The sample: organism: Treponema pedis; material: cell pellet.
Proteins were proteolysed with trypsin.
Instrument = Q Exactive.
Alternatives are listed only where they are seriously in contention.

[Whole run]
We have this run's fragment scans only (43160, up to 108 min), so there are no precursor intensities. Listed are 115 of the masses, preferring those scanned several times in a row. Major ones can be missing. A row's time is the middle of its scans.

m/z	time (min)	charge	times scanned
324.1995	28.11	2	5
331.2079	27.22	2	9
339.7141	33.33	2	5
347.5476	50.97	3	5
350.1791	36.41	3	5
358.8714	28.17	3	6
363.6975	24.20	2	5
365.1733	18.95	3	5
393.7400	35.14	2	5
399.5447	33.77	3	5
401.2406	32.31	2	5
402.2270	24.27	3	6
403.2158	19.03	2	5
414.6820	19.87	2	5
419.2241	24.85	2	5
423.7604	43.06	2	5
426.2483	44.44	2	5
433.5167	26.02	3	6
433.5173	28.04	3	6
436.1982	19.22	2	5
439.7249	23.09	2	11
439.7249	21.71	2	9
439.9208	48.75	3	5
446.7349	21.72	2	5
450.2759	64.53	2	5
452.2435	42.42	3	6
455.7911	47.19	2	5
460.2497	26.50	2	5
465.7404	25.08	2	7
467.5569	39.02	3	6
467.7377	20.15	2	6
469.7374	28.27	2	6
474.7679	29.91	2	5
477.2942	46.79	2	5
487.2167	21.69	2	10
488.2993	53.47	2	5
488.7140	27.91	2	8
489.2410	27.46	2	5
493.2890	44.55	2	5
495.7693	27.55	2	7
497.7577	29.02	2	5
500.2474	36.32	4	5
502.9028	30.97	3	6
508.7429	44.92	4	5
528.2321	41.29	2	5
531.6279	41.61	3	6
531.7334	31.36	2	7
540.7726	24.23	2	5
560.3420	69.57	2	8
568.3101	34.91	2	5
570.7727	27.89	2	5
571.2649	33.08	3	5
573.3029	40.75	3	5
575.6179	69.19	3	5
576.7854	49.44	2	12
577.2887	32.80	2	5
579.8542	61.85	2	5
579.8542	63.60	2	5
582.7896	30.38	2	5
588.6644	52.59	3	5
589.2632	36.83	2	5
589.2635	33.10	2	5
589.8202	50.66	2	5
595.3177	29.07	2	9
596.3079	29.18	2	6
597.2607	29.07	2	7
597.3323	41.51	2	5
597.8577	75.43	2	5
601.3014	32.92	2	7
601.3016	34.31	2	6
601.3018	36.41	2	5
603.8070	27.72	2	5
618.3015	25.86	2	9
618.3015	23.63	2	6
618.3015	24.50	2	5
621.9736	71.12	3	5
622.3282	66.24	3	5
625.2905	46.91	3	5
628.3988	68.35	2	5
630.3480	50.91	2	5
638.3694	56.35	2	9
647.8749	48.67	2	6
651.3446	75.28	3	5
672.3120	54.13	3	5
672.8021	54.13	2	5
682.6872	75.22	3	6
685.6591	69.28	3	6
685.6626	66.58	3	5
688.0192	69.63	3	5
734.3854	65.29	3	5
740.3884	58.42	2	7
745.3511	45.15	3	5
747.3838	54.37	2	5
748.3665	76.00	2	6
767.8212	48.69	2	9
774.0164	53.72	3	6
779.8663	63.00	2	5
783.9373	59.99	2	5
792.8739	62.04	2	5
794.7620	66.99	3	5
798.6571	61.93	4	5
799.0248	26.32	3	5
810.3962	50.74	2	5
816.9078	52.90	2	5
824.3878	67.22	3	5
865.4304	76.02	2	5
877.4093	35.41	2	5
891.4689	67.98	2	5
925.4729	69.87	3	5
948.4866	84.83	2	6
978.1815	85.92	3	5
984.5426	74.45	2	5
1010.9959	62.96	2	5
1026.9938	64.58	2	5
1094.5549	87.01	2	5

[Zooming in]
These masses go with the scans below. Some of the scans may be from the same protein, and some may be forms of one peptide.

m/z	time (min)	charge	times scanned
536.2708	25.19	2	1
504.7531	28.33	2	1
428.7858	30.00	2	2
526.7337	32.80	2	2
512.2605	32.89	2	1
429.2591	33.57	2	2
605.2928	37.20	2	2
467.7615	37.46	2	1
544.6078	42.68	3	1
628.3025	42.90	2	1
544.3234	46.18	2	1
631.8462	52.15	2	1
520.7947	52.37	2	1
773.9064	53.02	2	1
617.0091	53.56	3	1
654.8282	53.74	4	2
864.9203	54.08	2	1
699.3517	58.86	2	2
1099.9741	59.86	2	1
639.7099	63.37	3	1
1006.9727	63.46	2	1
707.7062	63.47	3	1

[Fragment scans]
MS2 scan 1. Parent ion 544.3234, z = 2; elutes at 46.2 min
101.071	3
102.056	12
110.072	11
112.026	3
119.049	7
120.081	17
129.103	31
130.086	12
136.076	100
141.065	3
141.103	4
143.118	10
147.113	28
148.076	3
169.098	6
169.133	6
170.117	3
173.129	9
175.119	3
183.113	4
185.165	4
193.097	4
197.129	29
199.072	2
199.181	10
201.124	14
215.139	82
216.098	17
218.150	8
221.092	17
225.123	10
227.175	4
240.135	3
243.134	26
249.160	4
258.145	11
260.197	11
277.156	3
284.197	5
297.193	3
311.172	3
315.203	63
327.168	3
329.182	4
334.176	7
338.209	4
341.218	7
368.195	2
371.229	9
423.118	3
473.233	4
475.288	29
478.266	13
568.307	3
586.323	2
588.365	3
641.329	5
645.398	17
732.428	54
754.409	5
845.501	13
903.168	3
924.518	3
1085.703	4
Suggested sequence: ELLSGISQLK
Reliability: firm
Other contenders: n/a
Protein: M16 family peptidase (TPE_0403, S6A7Y6, Treponema pedis)
Marked peaks: y(1) (147.11); y(2) (260.20); y(4) (475.29); y(5) (588.37); y(6) (645.40); y(7) (732.43); y(8) (845.50); b(2) (243.13); y(1)-18 (129.10); y(1)-17 (130.09); y(3)-17 (371.23); b(2)-18 (225.12); b(3)-18 (338.21); b(9)-17 (924.52); a(1) (102.06); a(2) (215.14); int. LSG-18 (240.14); int. LSG (258.15); int. ISQ-18 (311.17); int. ISQ (329.18); Imm-Q (101.07)
Probable co-eluting peptide: YGLLYYPAK, charge 2, m/z 544.30; its peaks: y(2) (218.15); b(2) (221.09); y(3) (315.20); b(3) (334.18); y(4) (478.27); y(5) (641.33); y(6) (754.41)

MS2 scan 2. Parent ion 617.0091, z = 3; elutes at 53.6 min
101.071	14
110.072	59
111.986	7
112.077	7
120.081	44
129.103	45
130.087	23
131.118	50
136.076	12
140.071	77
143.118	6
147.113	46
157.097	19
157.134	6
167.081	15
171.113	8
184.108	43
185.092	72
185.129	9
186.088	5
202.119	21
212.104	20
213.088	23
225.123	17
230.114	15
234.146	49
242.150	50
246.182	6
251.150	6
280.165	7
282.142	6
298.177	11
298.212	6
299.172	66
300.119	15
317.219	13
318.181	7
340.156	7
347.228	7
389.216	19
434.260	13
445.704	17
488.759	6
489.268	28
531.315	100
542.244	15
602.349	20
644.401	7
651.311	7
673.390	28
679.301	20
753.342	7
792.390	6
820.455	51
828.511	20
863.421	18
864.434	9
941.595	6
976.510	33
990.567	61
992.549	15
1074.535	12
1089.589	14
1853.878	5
Suggested sequence: QTPDSLEHLALIPSISK
Reliability: firm
Other contenders: n/a
Protein: M16 family peptidase (TPE_0403, S6A7Y6, Treponema pedis)
Marked peaks: y(1) (147.11); y(2) (234.15); y(3) (347.23); y(4) (434.26); y(5) (531.32); y(6) (644.40); y(8) (828.51); y(9) (941.60); b(2) (230.11); y(1)-18 (129.10); y(1)-17 (130.09); b(2)-18 (212.10); b(2)-17 (213.09); b(7)-18 (753.34); b(8)-18(2+) (445.70); b(10)-18 (1074.54); a(1) (101.07); a(2) (202.12); a(3) (299.17); int. IPS-18 (280.17); int. IPS (298.18); int. LAL (298.21); int. PDS (300.12); int. PDSLE (542.24); int. PDSLEH (679.30); Imm-H (110.07)

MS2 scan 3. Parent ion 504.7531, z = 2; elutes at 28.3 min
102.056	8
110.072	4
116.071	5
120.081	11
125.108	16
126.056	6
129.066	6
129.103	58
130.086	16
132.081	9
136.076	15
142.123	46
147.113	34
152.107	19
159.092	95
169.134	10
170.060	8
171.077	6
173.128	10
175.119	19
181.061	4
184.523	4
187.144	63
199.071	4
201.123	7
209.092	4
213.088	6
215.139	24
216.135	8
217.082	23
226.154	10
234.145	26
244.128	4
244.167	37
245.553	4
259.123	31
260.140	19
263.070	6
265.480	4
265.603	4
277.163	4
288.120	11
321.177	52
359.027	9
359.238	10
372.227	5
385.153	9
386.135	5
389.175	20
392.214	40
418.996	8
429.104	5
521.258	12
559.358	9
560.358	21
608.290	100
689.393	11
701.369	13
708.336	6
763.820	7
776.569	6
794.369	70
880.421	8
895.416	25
Suggested sequence: LTWSEASSK
Reliability: firm
Other contenders: n/a
Protein: M16 family peptidase (TPE_0403, S6A7Y6, Treponema pedis)
Marked peaks: y(1) (147.11); y(2) (234.15); y(3) (321.18); y(4) (392.21); y(5) (521.26); y(6) (608.29); y(7) (794.37); y(8) (895.42); b(2) (215.14); y(1)-18 (129.10); y(1)-17 (130.09); y(2)-18 (216.14); y(7)-17(2+) (389.18); a(2) (187.14); int. SE-18 (199.07); int. SE (217.08); int. SEA (288.12); Imm-E (102.06); Imm-W (159.09)

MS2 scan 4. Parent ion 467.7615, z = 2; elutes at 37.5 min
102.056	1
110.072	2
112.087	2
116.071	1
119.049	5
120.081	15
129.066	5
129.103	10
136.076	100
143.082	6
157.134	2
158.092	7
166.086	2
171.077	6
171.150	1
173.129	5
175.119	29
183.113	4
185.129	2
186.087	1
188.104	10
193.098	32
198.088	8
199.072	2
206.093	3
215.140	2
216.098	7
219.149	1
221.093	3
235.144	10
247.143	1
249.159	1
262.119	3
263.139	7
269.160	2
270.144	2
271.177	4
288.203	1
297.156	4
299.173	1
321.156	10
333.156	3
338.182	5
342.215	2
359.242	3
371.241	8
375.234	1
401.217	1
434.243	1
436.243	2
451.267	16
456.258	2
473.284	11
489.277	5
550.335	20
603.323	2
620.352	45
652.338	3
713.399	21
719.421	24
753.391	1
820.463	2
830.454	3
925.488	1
Suggested sequence: NTVFNALR
Reliability: firm
Other contenders: n/a
Protein: M16 family peptidase (TPE_0403, S6A7Y6, Treponema pedis)
Marked peaks: y(1) (175.12); y(2) (288.20); y(3) (359.24); y(4) (473.28); y(5) (620.35); y(6) (719.42); y(7) (820.46); b(2) (216.10); y(1)-17 (158.09); y(2)-17 (271.18); y(3)-17 (342.22); y(4)-17 (456.26); y(5)-17 (603.32); b(2)-18 (198.09); b(2)-17 (199.07); b(3)-18 (297.16); a(2) (188.10); int. NAL (299.17); int. FNA (333.16); Imm-R-17 (112.09); Imm-F (120.08)

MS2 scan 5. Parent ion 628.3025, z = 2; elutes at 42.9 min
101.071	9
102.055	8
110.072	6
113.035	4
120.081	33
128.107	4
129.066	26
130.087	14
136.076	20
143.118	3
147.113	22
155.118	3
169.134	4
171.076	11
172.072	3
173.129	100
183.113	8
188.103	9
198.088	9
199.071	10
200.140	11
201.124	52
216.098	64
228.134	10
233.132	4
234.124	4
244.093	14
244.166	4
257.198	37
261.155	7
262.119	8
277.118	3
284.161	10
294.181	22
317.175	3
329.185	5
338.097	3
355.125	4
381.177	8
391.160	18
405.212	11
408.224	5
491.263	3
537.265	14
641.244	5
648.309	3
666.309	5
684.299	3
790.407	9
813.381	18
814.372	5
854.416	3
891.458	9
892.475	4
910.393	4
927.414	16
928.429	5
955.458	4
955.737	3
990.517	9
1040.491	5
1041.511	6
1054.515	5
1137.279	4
Suggested sequence: TNLNFENEFK
Reliability: firm
Other contenders: n/a
Protein: M16 family peptidase (TPE_0403, S6A7Y6, Treponema pedis)
Marked peaks: y(1) (147.11); y(2) (294.18); y(4) (537.27); y(5) (666.31); y(6) (813.38); y(7) (927.41); y(8) (1040.49); b(2) (216.10); b(3) (329.19); y(1)-17 (130.09); y(3)-18 (405.21); y(5)-18 (648.31); y(7)-17 (910.39); b(2)-18 (198.09); b(2)-17 (199.07); a(2) (188.10); int. NFE (391.16); Imm-E (102.06); Imm-F (120.08)

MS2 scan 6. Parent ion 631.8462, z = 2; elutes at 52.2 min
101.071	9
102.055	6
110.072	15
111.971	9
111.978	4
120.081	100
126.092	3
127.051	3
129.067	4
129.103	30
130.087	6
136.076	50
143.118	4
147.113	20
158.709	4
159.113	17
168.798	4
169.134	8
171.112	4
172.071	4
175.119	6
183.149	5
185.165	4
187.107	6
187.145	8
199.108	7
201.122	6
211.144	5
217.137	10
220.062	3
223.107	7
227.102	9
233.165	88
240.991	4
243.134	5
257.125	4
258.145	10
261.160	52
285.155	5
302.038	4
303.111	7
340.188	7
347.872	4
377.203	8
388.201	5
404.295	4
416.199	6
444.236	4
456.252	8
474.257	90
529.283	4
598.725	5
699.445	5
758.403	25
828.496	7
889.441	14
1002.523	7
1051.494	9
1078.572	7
Suggested sequence: IFLMGNIPTEK
Reliability: firm
Other contenders: n/a
Protein: M16 family peptidase (TPE_0403, S6A7Y6, Treponema pedis)
Marked peaks: y(1) (147.11); y(3) (377.20); y(4) (474.26); y(7) (758.40); y(8) (889.44); y(9) (1002.52); b(2) (261.16); y(1)-18 (129.10); y(1)-17 (130.09); y(2)-18 (258.15); y(4)-18 (456.25); a(2) (233.17); int. PT-28 (171.11); int. GN (172.07); int. IP-28 (183.15); int. PT (199.11); int. IP (211.14); int. GNI (285.16); int. MGN (303.11); int. LMGN (416.20); Imm-E (102.06); Imm-F (120.08)

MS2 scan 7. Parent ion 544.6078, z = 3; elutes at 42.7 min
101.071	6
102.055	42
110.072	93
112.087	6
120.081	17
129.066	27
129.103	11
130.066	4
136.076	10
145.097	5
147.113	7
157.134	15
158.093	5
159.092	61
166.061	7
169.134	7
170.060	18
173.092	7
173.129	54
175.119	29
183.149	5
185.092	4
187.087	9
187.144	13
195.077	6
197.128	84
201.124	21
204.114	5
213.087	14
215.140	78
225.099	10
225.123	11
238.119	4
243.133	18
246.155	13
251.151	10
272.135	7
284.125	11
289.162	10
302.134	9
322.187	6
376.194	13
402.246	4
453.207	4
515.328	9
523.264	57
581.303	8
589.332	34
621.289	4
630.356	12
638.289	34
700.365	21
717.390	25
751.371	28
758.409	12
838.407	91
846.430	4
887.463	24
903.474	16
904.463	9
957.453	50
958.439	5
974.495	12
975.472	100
Suggested sequence: EIETAIHSIDFSNR
Reliability: firm
Other contenders: n/a
Protein: M16 family peptidase (TPE_0403, S6A7Y6, Treponema pedis)
Marked peaks: y(1) (175.12); y(2) (289.16); y(3) (376.19); y(4) (523.26); y(5) (638.29); y(6) (751.37); y(7) (838.41); y(8) (975.47); b(2) (243.13); y(1)-17 (158.09); y(2)-17 (272.14); y(8)-18 (957.45); y(8)-17 (958.44); b(2)-18 (225.12); a(1) (102.06); a(2) (215.14); int. TA-28 (145.10); int. TA (173.09); int. HS (225.10); int. IH (251.15); int. ETA-18 (284.13); int. ETA (302.13); int. AIH (322.19); int. HSID (453.21); Imm-H (110.07); Imm-R-17 (112.09); Imm-F (120.08)
Probable co-eluting peptide: SLEQDLLNR, charge 2, m/z 544.29; its peaks: b(2) (201.12); y(3) (402.25); y(4) (515.33); y(5) (630.36); y(7) (887.46)

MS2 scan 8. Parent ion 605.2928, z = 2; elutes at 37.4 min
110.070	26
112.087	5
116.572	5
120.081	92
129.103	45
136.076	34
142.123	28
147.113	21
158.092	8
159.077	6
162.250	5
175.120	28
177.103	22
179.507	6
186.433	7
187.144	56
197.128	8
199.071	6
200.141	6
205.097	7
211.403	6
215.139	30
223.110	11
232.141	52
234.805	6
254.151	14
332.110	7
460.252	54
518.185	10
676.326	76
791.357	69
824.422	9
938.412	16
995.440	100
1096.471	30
Suggested sequence: ITGFDTDVEGR
Reliability: firm
Other contenders: n/a
Protein: Phosphatase/nucleotidase (TPE_0660, S6A320, Treponema pedis)
Marked peaks: y(1) (175.12); y(2) (232.14); y(4) (460.25); y(6) (676.33); y(7) (791.36); y(8) (938.41); y(9) (995.44); y(10) (1096.47); b(2) (215.14); y(1)-17 (158.09); b(2)-18 (197.13); b(3)-18 (254.15); a(2) (187.14); int. TG (159.08); int. GF-28 (177.10); int. GF (205.10); int. DTD (332.11); Imm-R-17 (112.09); Imm-F (120.08)

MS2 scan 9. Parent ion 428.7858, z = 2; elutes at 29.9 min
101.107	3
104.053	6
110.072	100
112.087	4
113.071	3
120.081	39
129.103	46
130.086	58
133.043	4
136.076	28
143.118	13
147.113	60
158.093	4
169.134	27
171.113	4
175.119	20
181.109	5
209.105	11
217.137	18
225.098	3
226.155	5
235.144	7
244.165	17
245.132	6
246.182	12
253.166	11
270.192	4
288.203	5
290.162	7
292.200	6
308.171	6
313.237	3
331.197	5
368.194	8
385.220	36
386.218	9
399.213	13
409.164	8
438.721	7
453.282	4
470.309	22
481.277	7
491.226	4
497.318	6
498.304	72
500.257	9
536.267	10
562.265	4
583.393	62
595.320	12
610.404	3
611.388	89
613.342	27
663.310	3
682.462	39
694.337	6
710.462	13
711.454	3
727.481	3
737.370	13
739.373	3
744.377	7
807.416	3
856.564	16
Suggested sequence: IRDLIVK
Reliability: fair
Other contenders: n/a
Protein: Phosphatase/nucleotidase (TPE_0660, S6A320, Treponema pedis), if the peptide is right
Marked peaks: y(1) (147.11); y(2) (246.18); b(2) (270.19); b(3) (385.22); b(4) (498.30); b(5) (611.39); b(6) (710.46); y(1)-18 (129.10); y(1)-17 (130.09); b(2)-17 (253.17); b(3)-17 (368.19); b(4)-17 (481.28); a(4) (470.31); a(5) (583.39); a(6) (682.46); precursor (856.56); Imm-K (101.11); Imm-R-17 (112.09)
Probable co-eluting peptide: GLHAVLSAHSHR, charge 3, m/z 428.90; its peaks: b(2) (171.11); y(1) (175.12); b(3) (308.17); y(3) (399.21); y(4) (536.27); y(6) (694.34)

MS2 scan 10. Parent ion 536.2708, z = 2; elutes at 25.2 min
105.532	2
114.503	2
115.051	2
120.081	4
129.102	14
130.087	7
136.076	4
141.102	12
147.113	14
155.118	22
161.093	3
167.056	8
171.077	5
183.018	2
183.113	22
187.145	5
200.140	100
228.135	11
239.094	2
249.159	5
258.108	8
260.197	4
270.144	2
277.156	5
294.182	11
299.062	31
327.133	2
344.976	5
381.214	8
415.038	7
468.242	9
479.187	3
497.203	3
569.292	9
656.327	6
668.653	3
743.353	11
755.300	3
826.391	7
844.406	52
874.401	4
Suggested sequence: NITSSTSSFK
Reliability: firm
Other contenders: n/a
Protein: M16 family peptidase (TPE_0403, S6A7Y6, Treponema pedis)
Marked peaks: y(1) (147.11); y(2) (294.18); y(3) (381.21); y(4) (468.24); y(5) (569.29); y(6) (656.33); y(7) (743.35); y(8) (844.41); b(2) (228.14); y(1)-18 (129.10); y(1)-17 (130.09); y(2)-17 (277.16); y(8)-18 (826.39); a(2) (200.14); Imm-F (120.08)

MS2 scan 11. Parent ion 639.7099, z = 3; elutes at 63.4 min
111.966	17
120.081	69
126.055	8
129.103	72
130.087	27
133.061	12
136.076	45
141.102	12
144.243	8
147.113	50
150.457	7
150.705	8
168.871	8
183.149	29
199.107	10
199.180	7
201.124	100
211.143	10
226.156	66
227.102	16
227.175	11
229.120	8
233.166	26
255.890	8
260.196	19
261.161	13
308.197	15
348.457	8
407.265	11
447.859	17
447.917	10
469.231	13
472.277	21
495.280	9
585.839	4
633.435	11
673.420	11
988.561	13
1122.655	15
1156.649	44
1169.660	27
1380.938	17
Suggested sequence: DLPPLPKPAPEELIFIK
Reliability: good
Other contenders: n/a
Protein: M16 family peptidase (TPE_0403, S6A7Y6, Treponema pedis)
Marked peaks: y(1) (147.11); y(2) (260.20); y(3) (407.27); y(5) (633.44); y(8) (988.56); y(10) (1156.65); b(2) (229.12); y(1)-18 (129.10); y(1)-17 (130.09); a(2) (201.12); int. LPP (308.20); int. PEEL (469.23); Imm-F (120.08)

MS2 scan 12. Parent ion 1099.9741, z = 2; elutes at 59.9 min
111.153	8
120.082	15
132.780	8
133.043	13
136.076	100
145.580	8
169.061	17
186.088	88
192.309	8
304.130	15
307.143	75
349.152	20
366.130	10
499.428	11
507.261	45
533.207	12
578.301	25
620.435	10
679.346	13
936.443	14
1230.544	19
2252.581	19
Suggested sequence: ANYSDFDGVMYDAATASIC[+57.0215]K
Reliability: good
Other contenders: n/a
Protein: M16 family peptidase (TPE_0403, S6A7Y6, Treponema pedis)
Marked peaks: y(2) (307.14); y(4) (507.26); y(5) (578.30); y(6) (679.35); y(9) (936.44); y(11) (1230.54); b(2) (186.09); b(3) (349.15); b(2)-17 (169.06); b(5)-18 (533.21); int. YSD (366.13); Imm-F (120.08); Imm-C(cam) (133.04); Imm-Y (136.08)

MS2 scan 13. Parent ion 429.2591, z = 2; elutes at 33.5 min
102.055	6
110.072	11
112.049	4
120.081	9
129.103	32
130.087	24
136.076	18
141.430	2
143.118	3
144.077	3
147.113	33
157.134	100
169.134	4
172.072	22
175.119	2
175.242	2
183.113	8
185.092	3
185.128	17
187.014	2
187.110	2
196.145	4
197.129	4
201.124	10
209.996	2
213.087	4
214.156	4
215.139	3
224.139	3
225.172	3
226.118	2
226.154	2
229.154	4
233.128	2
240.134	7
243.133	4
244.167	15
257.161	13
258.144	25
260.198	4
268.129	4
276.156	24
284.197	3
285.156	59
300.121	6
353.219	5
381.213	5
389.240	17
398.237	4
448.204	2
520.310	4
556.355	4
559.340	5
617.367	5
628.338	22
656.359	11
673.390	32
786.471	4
Suggested sequence: ALNGLIEK
Reliability: firm
Other contenders: n/a
Protein: M16 family peptidase (TPE_0403, S6A7Y6, Treponema pedis)
Marked peaks: y(1) (147.11); y(2) (276.16); y(3) (389.24); y(5) (559.34); y(6) (673.39); y(7) (786.47); b(2) (185.13); y(1)-18 (129.10); y(1)-17 (130.09); y(2)-18 (258.14); y(6)-17 (656.36); a(2) (157.13); int. NG-28 (144.08); int. NG (172.07); int. IE-28 (215.14); int. IE (243.13); int. GLI (284.20); int. LNG (285.16); int. LNGL (398.24); Imm-E (102.06)

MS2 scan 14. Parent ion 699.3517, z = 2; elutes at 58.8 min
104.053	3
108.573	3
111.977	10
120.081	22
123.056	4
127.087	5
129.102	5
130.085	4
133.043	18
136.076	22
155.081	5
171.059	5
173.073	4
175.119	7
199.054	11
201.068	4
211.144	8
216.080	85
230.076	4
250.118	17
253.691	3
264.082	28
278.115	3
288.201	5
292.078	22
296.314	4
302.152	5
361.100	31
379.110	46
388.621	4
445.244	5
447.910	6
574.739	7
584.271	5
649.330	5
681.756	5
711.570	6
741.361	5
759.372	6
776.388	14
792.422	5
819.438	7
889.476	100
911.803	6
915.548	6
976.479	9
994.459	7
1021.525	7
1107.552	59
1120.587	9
Suggested sequence: NYGPFGITLMER
Reliability: good
Other contenders: n/a
Protein: M16 family peptidase (TPE_0403, S6A7Y6, Treponema pedis)
Marked peaks: y(1) (175.12); y(5) (649.33); y(7) (819.44); y(10) (1120.59); b(2) (278.12); a(2) (250.12); Imm-M (104.05); Imm-F (120.08); Imm-Y (136.08)
Probable co-eluting peptide: C[+57.0215]MSMPLFREDL, charge 2, m/z 699.82; its peaks: b(2) (292.08); b(3) (379.11); y(6) (792.42); y(7) (889.48); y(9) (1107.55)

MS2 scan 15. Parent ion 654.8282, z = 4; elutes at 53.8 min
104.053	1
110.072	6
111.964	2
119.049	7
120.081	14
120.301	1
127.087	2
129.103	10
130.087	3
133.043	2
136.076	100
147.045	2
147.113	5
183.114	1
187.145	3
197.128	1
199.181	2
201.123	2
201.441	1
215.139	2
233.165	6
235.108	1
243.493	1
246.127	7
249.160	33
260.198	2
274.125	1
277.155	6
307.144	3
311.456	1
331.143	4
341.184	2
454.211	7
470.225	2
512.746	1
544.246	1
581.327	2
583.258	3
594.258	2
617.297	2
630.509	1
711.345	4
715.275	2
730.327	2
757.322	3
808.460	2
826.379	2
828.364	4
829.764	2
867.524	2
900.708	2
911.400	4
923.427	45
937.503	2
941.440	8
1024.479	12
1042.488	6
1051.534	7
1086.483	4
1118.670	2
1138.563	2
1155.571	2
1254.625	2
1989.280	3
Suggested sequence: YLIDNNHYALTIVYPDKEFC[+57.0215]K
Reliability: good
Other contenders: n/a
Protein: M16 family peptidase (TPE_0403, S6A7Y6, Treponema pedis)
Marked peaks: y(1) (147.11); y(2) (307.14); y(3) (454.21); y(4) (583.26); y(5) (711.35); y(6) (826.38); y(7) (923.43); y(8) (1086.48); b(2) (277.16); b(19)(2+) (1155.57); y(1)-18 (129.10); y(1)-17 (130.09); b(9)-17(2+) (544.25); a(2) (249.16); int. LT-28 (187.15); int. LT-18 (197.13); int. LT (215.14); int. YA (235.11); int. PDK (341.18); int. PDKE (470.23); int. PDKEF (617.30); Imm-H (110.07); Imm-F (120.08); Imm-C(cam) (133.04); Imm-Y (136.08)

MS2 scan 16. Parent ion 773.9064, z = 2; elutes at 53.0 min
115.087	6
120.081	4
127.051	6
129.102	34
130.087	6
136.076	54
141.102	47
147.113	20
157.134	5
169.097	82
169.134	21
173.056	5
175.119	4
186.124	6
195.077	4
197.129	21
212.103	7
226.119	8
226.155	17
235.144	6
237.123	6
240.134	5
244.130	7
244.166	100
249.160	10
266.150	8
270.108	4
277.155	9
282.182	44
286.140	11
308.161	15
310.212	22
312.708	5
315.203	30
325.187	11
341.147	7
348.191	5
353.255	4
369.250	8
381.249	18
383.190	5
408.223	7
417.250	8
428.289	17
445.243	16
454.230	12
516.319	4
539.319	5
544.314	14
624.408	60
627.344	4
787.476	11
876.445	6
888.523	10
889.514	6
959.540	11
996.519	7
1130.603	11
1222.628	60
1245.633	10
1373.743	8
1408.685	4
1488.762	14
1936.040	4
Suggested sequence: NPLPEFNAVGVYAR
Reliability: good
Other contenders: n/a
Protein: M16 family peptidase (TPE_0403, S6A7Y6, Treponema pedis)
Marked peaks: y(1) (175.12); y(9) (996.52); y(11) (1222.63); b(2) (212.10); b(3) (325.19); b(2)-17 (195.08); b(3)-17 (308.16); Imm-F (120.08); Imm-Y (136.08)
Probable co-eluting peptide: GDLPALYVDKDGNATYPVLAPK, charge 3, m/z 773.08; its peaks: y(1) (147.11); b(2) (173.06); y(2) (244.17); b(3) (286.14); y(3) (315.20); b(4) (383.19); y(4) (428.29); b(5) (454.23); y(6) (624.41); y(7) (787.48); y(8) (888.52); y(13) (1373.74); y(14) (1488.76)

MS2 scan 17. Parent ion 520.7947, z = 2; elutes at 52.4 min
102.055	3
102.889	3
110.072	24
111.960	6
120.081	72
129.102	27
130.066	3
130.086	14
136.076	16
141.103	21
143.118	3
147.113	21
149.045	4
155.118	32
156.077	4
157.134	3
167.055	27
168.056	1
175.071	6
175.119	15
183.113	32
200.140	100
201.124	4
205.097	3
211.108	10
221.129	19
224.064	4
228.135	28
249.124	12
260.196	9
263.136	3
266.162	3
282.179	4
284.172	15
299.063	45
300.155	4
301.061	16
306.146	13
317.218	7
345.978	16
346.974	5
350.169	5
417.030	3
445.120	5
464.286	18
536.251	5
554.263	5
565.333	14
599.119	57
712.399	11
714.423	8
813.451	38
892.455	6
Suggested sequence: NITFTFGIK
Reliability: firm
Other contenders: n/a
Protein: M16 family peptidase (TPE_0403, S6A7Y6, Treponema pedis)
Marked peaks: y(1) (147.11); y(2) (260.20); y(3) (317.22); y(4) (464.29); y(5) (565.33); y(6) (712.40); y(7) (813.45); b(2) (228.14); y(1)-18 (129.10); y(1)-17 (130.09); b(2)-17 (211.11); a(2) (200.14); int. FG (205.10); int. TF-28 (221.13); int. TF (249.12); int. TFG (306.15); int. TFT (350.17); Imm-F (120.08)

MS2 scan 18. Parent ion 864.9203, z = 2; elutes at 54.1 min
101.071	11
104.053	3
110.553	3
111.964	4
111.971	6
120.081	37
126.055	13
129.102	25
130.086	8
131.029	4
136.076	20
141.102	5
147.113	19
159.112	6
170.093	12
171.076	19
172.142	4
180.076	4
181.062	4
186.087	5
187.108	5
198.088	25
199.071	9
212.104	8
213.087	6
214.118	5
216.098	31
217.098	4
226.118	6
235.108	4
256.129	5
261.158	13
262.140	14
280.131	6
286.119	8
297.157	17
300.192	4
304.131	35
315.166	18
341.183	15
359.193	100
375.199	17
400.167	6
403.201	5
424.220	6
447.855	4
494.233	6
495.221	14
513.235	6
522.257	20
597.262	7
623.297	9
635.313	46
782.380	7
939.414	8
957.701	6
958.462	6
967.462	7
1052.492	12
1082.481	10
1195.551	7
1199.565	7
Suggested sequence: QSVNTFLNAMTYPDK
Reliability: firm
Other contenders: n/a
Protein: M16 family peptidase (TPE_0403, S6A7Y6, Treponema pedis)
Marked peaks: y(1) (147.11); y(2) (262.14); y(3) (359.19); y(4) (522.26); y(5) (623.30); y(8) (939.41); y(9) (1052.49); y(10) (1199.57); b(2) (216.10); b(3) (315.17); y(1)-18 (129.10); y(1)-17 (130.09); y(3)-18 (341.18); b(2)-18 (198.09); b(2)-17 (199.07); b(3)-18 (297.16); b(5)-17 (513.24); b(9)-17 (958.46); a(1) (101.07); int. SV-28 (159.11); int. NA (186.09); int. SV (187.11); int. PD (213.09); int. VN (214.12); int. AMT-18 (286.12); int. AMT (304.13); int. FLN (375.20); Imm-M (104.05); Imm-F (120.08); Imm-Y (136.08)
Probable co-eluting peptide: FSSVLIDGQFPNYNK, charge 2, m/z 864.93; its peaks: b(2) (235.11); y(2) (261.16); y(3) (424.22); y(5) (635.31); y(6) (782.38); y(8) (967.46); y(9) (1082.48)

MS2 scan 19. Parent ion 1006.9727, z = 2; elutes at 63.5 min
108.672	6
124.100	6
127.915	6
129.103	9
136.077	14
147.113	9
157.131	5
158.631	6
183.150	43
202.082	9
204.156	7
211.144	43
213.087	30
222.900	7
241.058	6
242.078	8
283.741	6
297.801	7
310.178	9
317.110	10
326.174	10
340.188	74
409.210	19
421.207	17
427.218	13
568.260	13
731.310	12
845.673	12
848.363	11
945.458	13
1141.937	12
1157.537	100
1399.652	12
Suggested sequence: DSGGSPLEIPDLTYEEYK
Reliability: good
Other contenders: n/a
Protein: M16 family peptidase (TPE_0403, S6A7Y6, Treponema pedis)
Marked peaks: y(1) (147.11); y(2) (310.18); y(4) (568.26); y(7) (945.46); y(9) (1157.54); y(11) (1399.65); b(4) (317.11); y(1)-18 (129.10); y(3)-18 (421.21); b(3)-18 (242.08); int. SGG (202.08); int. IPD (326.17); int. PLE (340.19); int. SPLE (427.22); Imm-Y (136.08)

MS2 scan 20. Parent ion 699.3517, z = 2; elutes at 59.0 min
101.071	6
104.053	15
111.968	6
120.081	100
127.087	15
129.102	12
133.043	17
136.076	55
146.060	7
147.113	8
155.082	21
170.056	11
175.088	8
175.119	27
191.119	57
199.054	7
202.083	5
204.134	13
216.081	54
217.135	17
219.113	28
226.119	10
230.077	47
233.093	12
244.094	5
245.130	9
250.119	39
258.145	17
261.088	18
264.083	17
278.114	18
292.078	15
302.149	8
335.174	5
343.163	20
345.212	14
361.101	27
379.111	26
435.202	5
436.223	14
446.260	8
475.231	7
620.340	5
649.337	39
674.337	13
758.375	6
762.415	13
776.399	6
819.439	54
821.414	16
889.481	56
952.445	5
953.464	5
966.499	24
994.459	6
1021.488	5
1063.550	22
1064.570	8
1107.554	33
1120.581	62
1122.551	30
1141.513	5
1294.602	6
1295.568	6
The same precursor as scan 14 and at about the same time. Shared peaks include scan 14's b(2), y(1), y(5), y(7) and y(10).
Suggested sequence: NYGPFGITLMER
Reliability: firm
Other contenders: n/a
Protein: M16 family peptidase (TPE_0403, S6A7Y6, Treponema pedis)
Marked peaks: y(1) (175.12); y(3) (435.20); y(5) (649.34); y(6) (762.42); y(7) (819.44); y(8) (966.50); y(9) (1063.55); y(10) (1120.58); b(2) (278.11); b(2)-17 (261.09); a(2) (250.12); int. GPF (302.15); Imm-M (104.05); Imm-F (120.08); Imm-Y (136.08)

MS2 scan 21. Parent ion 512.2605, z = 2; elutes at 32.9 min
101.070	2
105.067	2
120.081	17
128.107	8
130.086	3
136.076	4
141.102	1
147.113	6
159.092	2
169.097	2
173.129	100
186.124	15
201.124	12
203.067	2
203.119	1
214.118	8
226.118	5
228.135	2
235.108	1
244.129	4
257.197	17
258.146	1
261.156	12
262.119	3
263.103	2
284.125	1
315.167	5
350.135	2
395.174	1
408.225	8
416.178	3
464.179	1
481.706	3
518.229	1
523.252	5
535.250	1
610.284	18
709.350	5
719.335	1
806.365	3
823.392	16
Suggested sequence: SINVSDFNK
Reliability: firm
Other contenders: n/a
Protein: Phosphatase/nucleotidase (TPE_0660, S6A320, Treponema pedis)
Marked peaks: y(1) (147.11); y(2) (261.16); y(3) (408.23); y(4) (523.25); y(5) (610.28); y(6) (709.35); y(7) (823.39); b(2) (201.12); b(3) (315.17); y(1)-17 (130.09); y(2)-17 (244.13); y(7)-17 (806.37); a(2) (173.13); int. NV-28 (186.12); int. SD (203.07); int. NV (214.12); int. IN (228.14); int. DF-28 (235.11); int. FN (262.12); int. DF (263.10); int. SDF (350.14); int. NVSD (416.18); int. SDFN (464.18); Imm-F (120.08)

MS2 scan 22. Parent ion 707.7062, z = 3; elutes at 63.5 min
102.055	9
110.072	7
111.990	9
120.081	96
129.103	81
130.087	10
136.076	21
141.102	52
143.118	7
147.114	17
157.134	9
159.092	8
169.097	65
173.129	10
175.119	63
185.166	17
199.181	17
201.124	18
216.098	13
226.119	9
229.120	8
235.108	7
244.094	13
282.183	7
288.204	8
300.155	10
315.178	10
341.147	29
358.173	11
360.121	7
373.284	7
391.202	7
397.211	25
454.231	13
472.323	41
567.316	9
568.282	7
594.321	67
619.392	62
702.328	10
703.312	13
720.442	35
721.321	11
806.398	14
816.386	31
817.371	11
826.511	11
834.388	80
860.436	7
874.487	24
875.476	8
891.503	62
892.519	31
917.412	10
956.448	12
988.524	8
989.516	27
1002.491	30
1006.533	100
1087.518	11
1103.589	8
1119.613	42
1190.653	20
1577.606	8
Suggested sequence: KNDFESLPALDGNTFALLR
Reliability: firm
Other contenders: n/a
Protein: M16 family peptidase (TPE_0403, S6A7Y6, Treponema pedis)
Marked peaks: y(1) (175.12); y(2) (288.20); y(4) (472.32); y(5) (619.39); y(6) (720.44); y(8) (891.50); y(9) (1006.53); y(10) (1119.61); y(11) (1190.65); b(3) (358.17); b(6) (721.32); b(9) (1002.49); y(8)-17 (874.49); y(9)-18 (988.52); y(9)-17 (989.52); b(2)-17 (226.12); b(3)-17 (341.15); b(6)-18 (703.31); b(7)-18 (816.39); b(7)-17 (817.37); int. PA-28 (141.10); int. PA (169.10); int. SL-28 (173.13); int. SL (201.12); int. NT (216.10); int. LD (229.12); int. LPA (282.18); int. ALD (300.16); int. PALD (397.21); int. PALDG (454.23); Imm-E (102.06); Imm-F (120.08)

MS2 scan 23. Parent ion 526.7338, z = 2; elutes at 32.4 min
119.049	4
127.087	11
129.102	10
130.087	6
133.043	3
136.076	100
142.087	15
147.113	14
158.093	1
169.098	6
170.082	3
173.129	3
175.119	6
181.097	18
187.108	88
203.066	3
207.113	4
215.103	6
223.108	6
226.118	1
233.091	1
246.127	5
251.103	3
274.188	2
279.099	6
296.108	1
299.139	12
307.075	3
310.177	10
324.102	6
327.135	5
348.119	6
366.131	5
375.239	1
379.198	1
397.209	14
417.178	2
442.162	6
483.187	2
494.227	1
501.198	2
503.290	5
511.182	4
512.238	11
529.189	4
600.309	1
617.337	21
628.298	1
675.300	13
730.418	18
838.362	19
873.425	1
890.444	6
Suggested sequence: DVYYDSYK
Reliability: firm
Other contenders: n/a
Protein: Phosphatase/nucleotidase (TPE_0660, S6A320, Treponema pedis)
Marked peaks: y(1) (147.11); y(2) (310.18); y(3) (397.21); y(4) (512.24); y(5) (675.30); y(6) (838.36); b(2) (215.10); y(1)-18 (129.10); y(1)-17 (130.09); y(3)-18 (379.20); y(4)-18 (494.23); a(2) (187.11); int. DS (203.07); int. SY-28 (223.11); int. SY-18 (233.09); int. SY (251.10); int. YD (279.10); int. YY-28 (299.14); int. YY (327.14); int. YDS-18 (348.12); int. YDS (366.13); int. YYD (442.16); Imm-Y (136.08)

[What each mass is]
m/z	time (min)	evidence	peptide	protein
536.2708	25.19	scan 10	NITSSTSSFK	M16 family peptidase (S6A7Y6)
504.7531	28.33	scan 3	LTWSEASSK	M16 family peptidase (S6A7Y6)
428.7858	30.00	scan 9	IRDLIVK (uncertain)	Phosphatase/nucleotidase (S6A320), if the peptide is right
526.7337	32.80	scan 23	DVYYDSYK	Phosphatase/nucleotidase (S6A320)
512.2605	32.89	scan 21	SINVSDFNK	Phosphatase/nucleotidase (S6A320)
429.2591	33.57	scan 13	ALNGLIEK	M16 family peptidase (S6A7Y6)
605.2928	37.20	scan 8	ITGFDTDVEGR	Phosphatase/nucleotidase (S6A320)
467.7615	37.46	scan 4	NTVFNALR	M16 family peptidase (S6A7Y6)
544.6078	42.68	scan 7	EIETAIHSIDFSNR	M16 family peptidase (S6A7Y6)
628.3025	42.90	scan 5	TNLNFENEFK	M16 family peptidase (S6A7Y6)
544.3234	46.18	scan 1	ELLSGISQLK	M16 family peptidase (S6A7Y6)
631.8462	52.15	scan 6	IFLMGNIPTEK	M16 family peptidase (S6A7Y6)
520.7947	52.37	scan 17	NITFTFGIK	M16 family peptidase (S6A7Y6)
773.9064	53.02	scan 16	NPLPEFNAVGVYAR	M16 family peptidase (S6A7Y6)
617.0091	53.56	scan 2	QTPDSLEHLALIPSISK	M16 family peptidase (S6A7Y6)
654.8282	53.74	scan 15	YLIDNNHYALTIVYPDKEFC[+57.0215]K	M16 family peptidase (S6A7Y6)
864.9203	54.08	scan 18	QSVNTFLNAMTYPDK	M16 family peptidase (S6A7Y6)
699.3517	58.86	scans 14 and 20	NYGPFGITLMER	M16 family peptidase (S6A7Y6)
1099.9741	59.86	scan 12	ANYSDFDGVMYDAATASIC[+57.0215]K	M16 family peptidase (S6A7Y6)
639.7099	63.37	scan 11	DLPPLPKPAPEELIFIK	M16 family peptidase (S6A7Y6)
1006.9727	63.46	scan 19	DSGGSPLEIPDLTYEEYK	M16 family peptidase (S6A7Y6)
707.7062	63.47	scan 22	KNDFESLPALDGNTFALLR	M16 family peptidase (S6A7Y6)

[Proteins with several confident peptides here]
- Scans 1, 2, 3, 4, 5, 6, 7, 10, 11, 12, 13, 14, 15, 16, 17, 18, 19, 20 and 22: 18 peptides of M16 family peptidase (TPE_0403, S6A7Y6, Treponema pedis). These scans cover residues 14-27, 88-102, 163-182, 189-206, 220-230, 339-347, 359-366, 377-390, 395-406, 448-468, 505-521, 523-539, 588-596, 680-698, 711-720, 734-741, 775-784 and 790-799 of its 1003 residues.
- Scans 8, 21 and 23: 3 peptides of Phosphatase/nucleotidase (TPE_0660, S6A320, Treponema pedis). These scans cover residues 550-557, 591-601 and 628-636 of its 636 residues. Scan 9 may belong here too.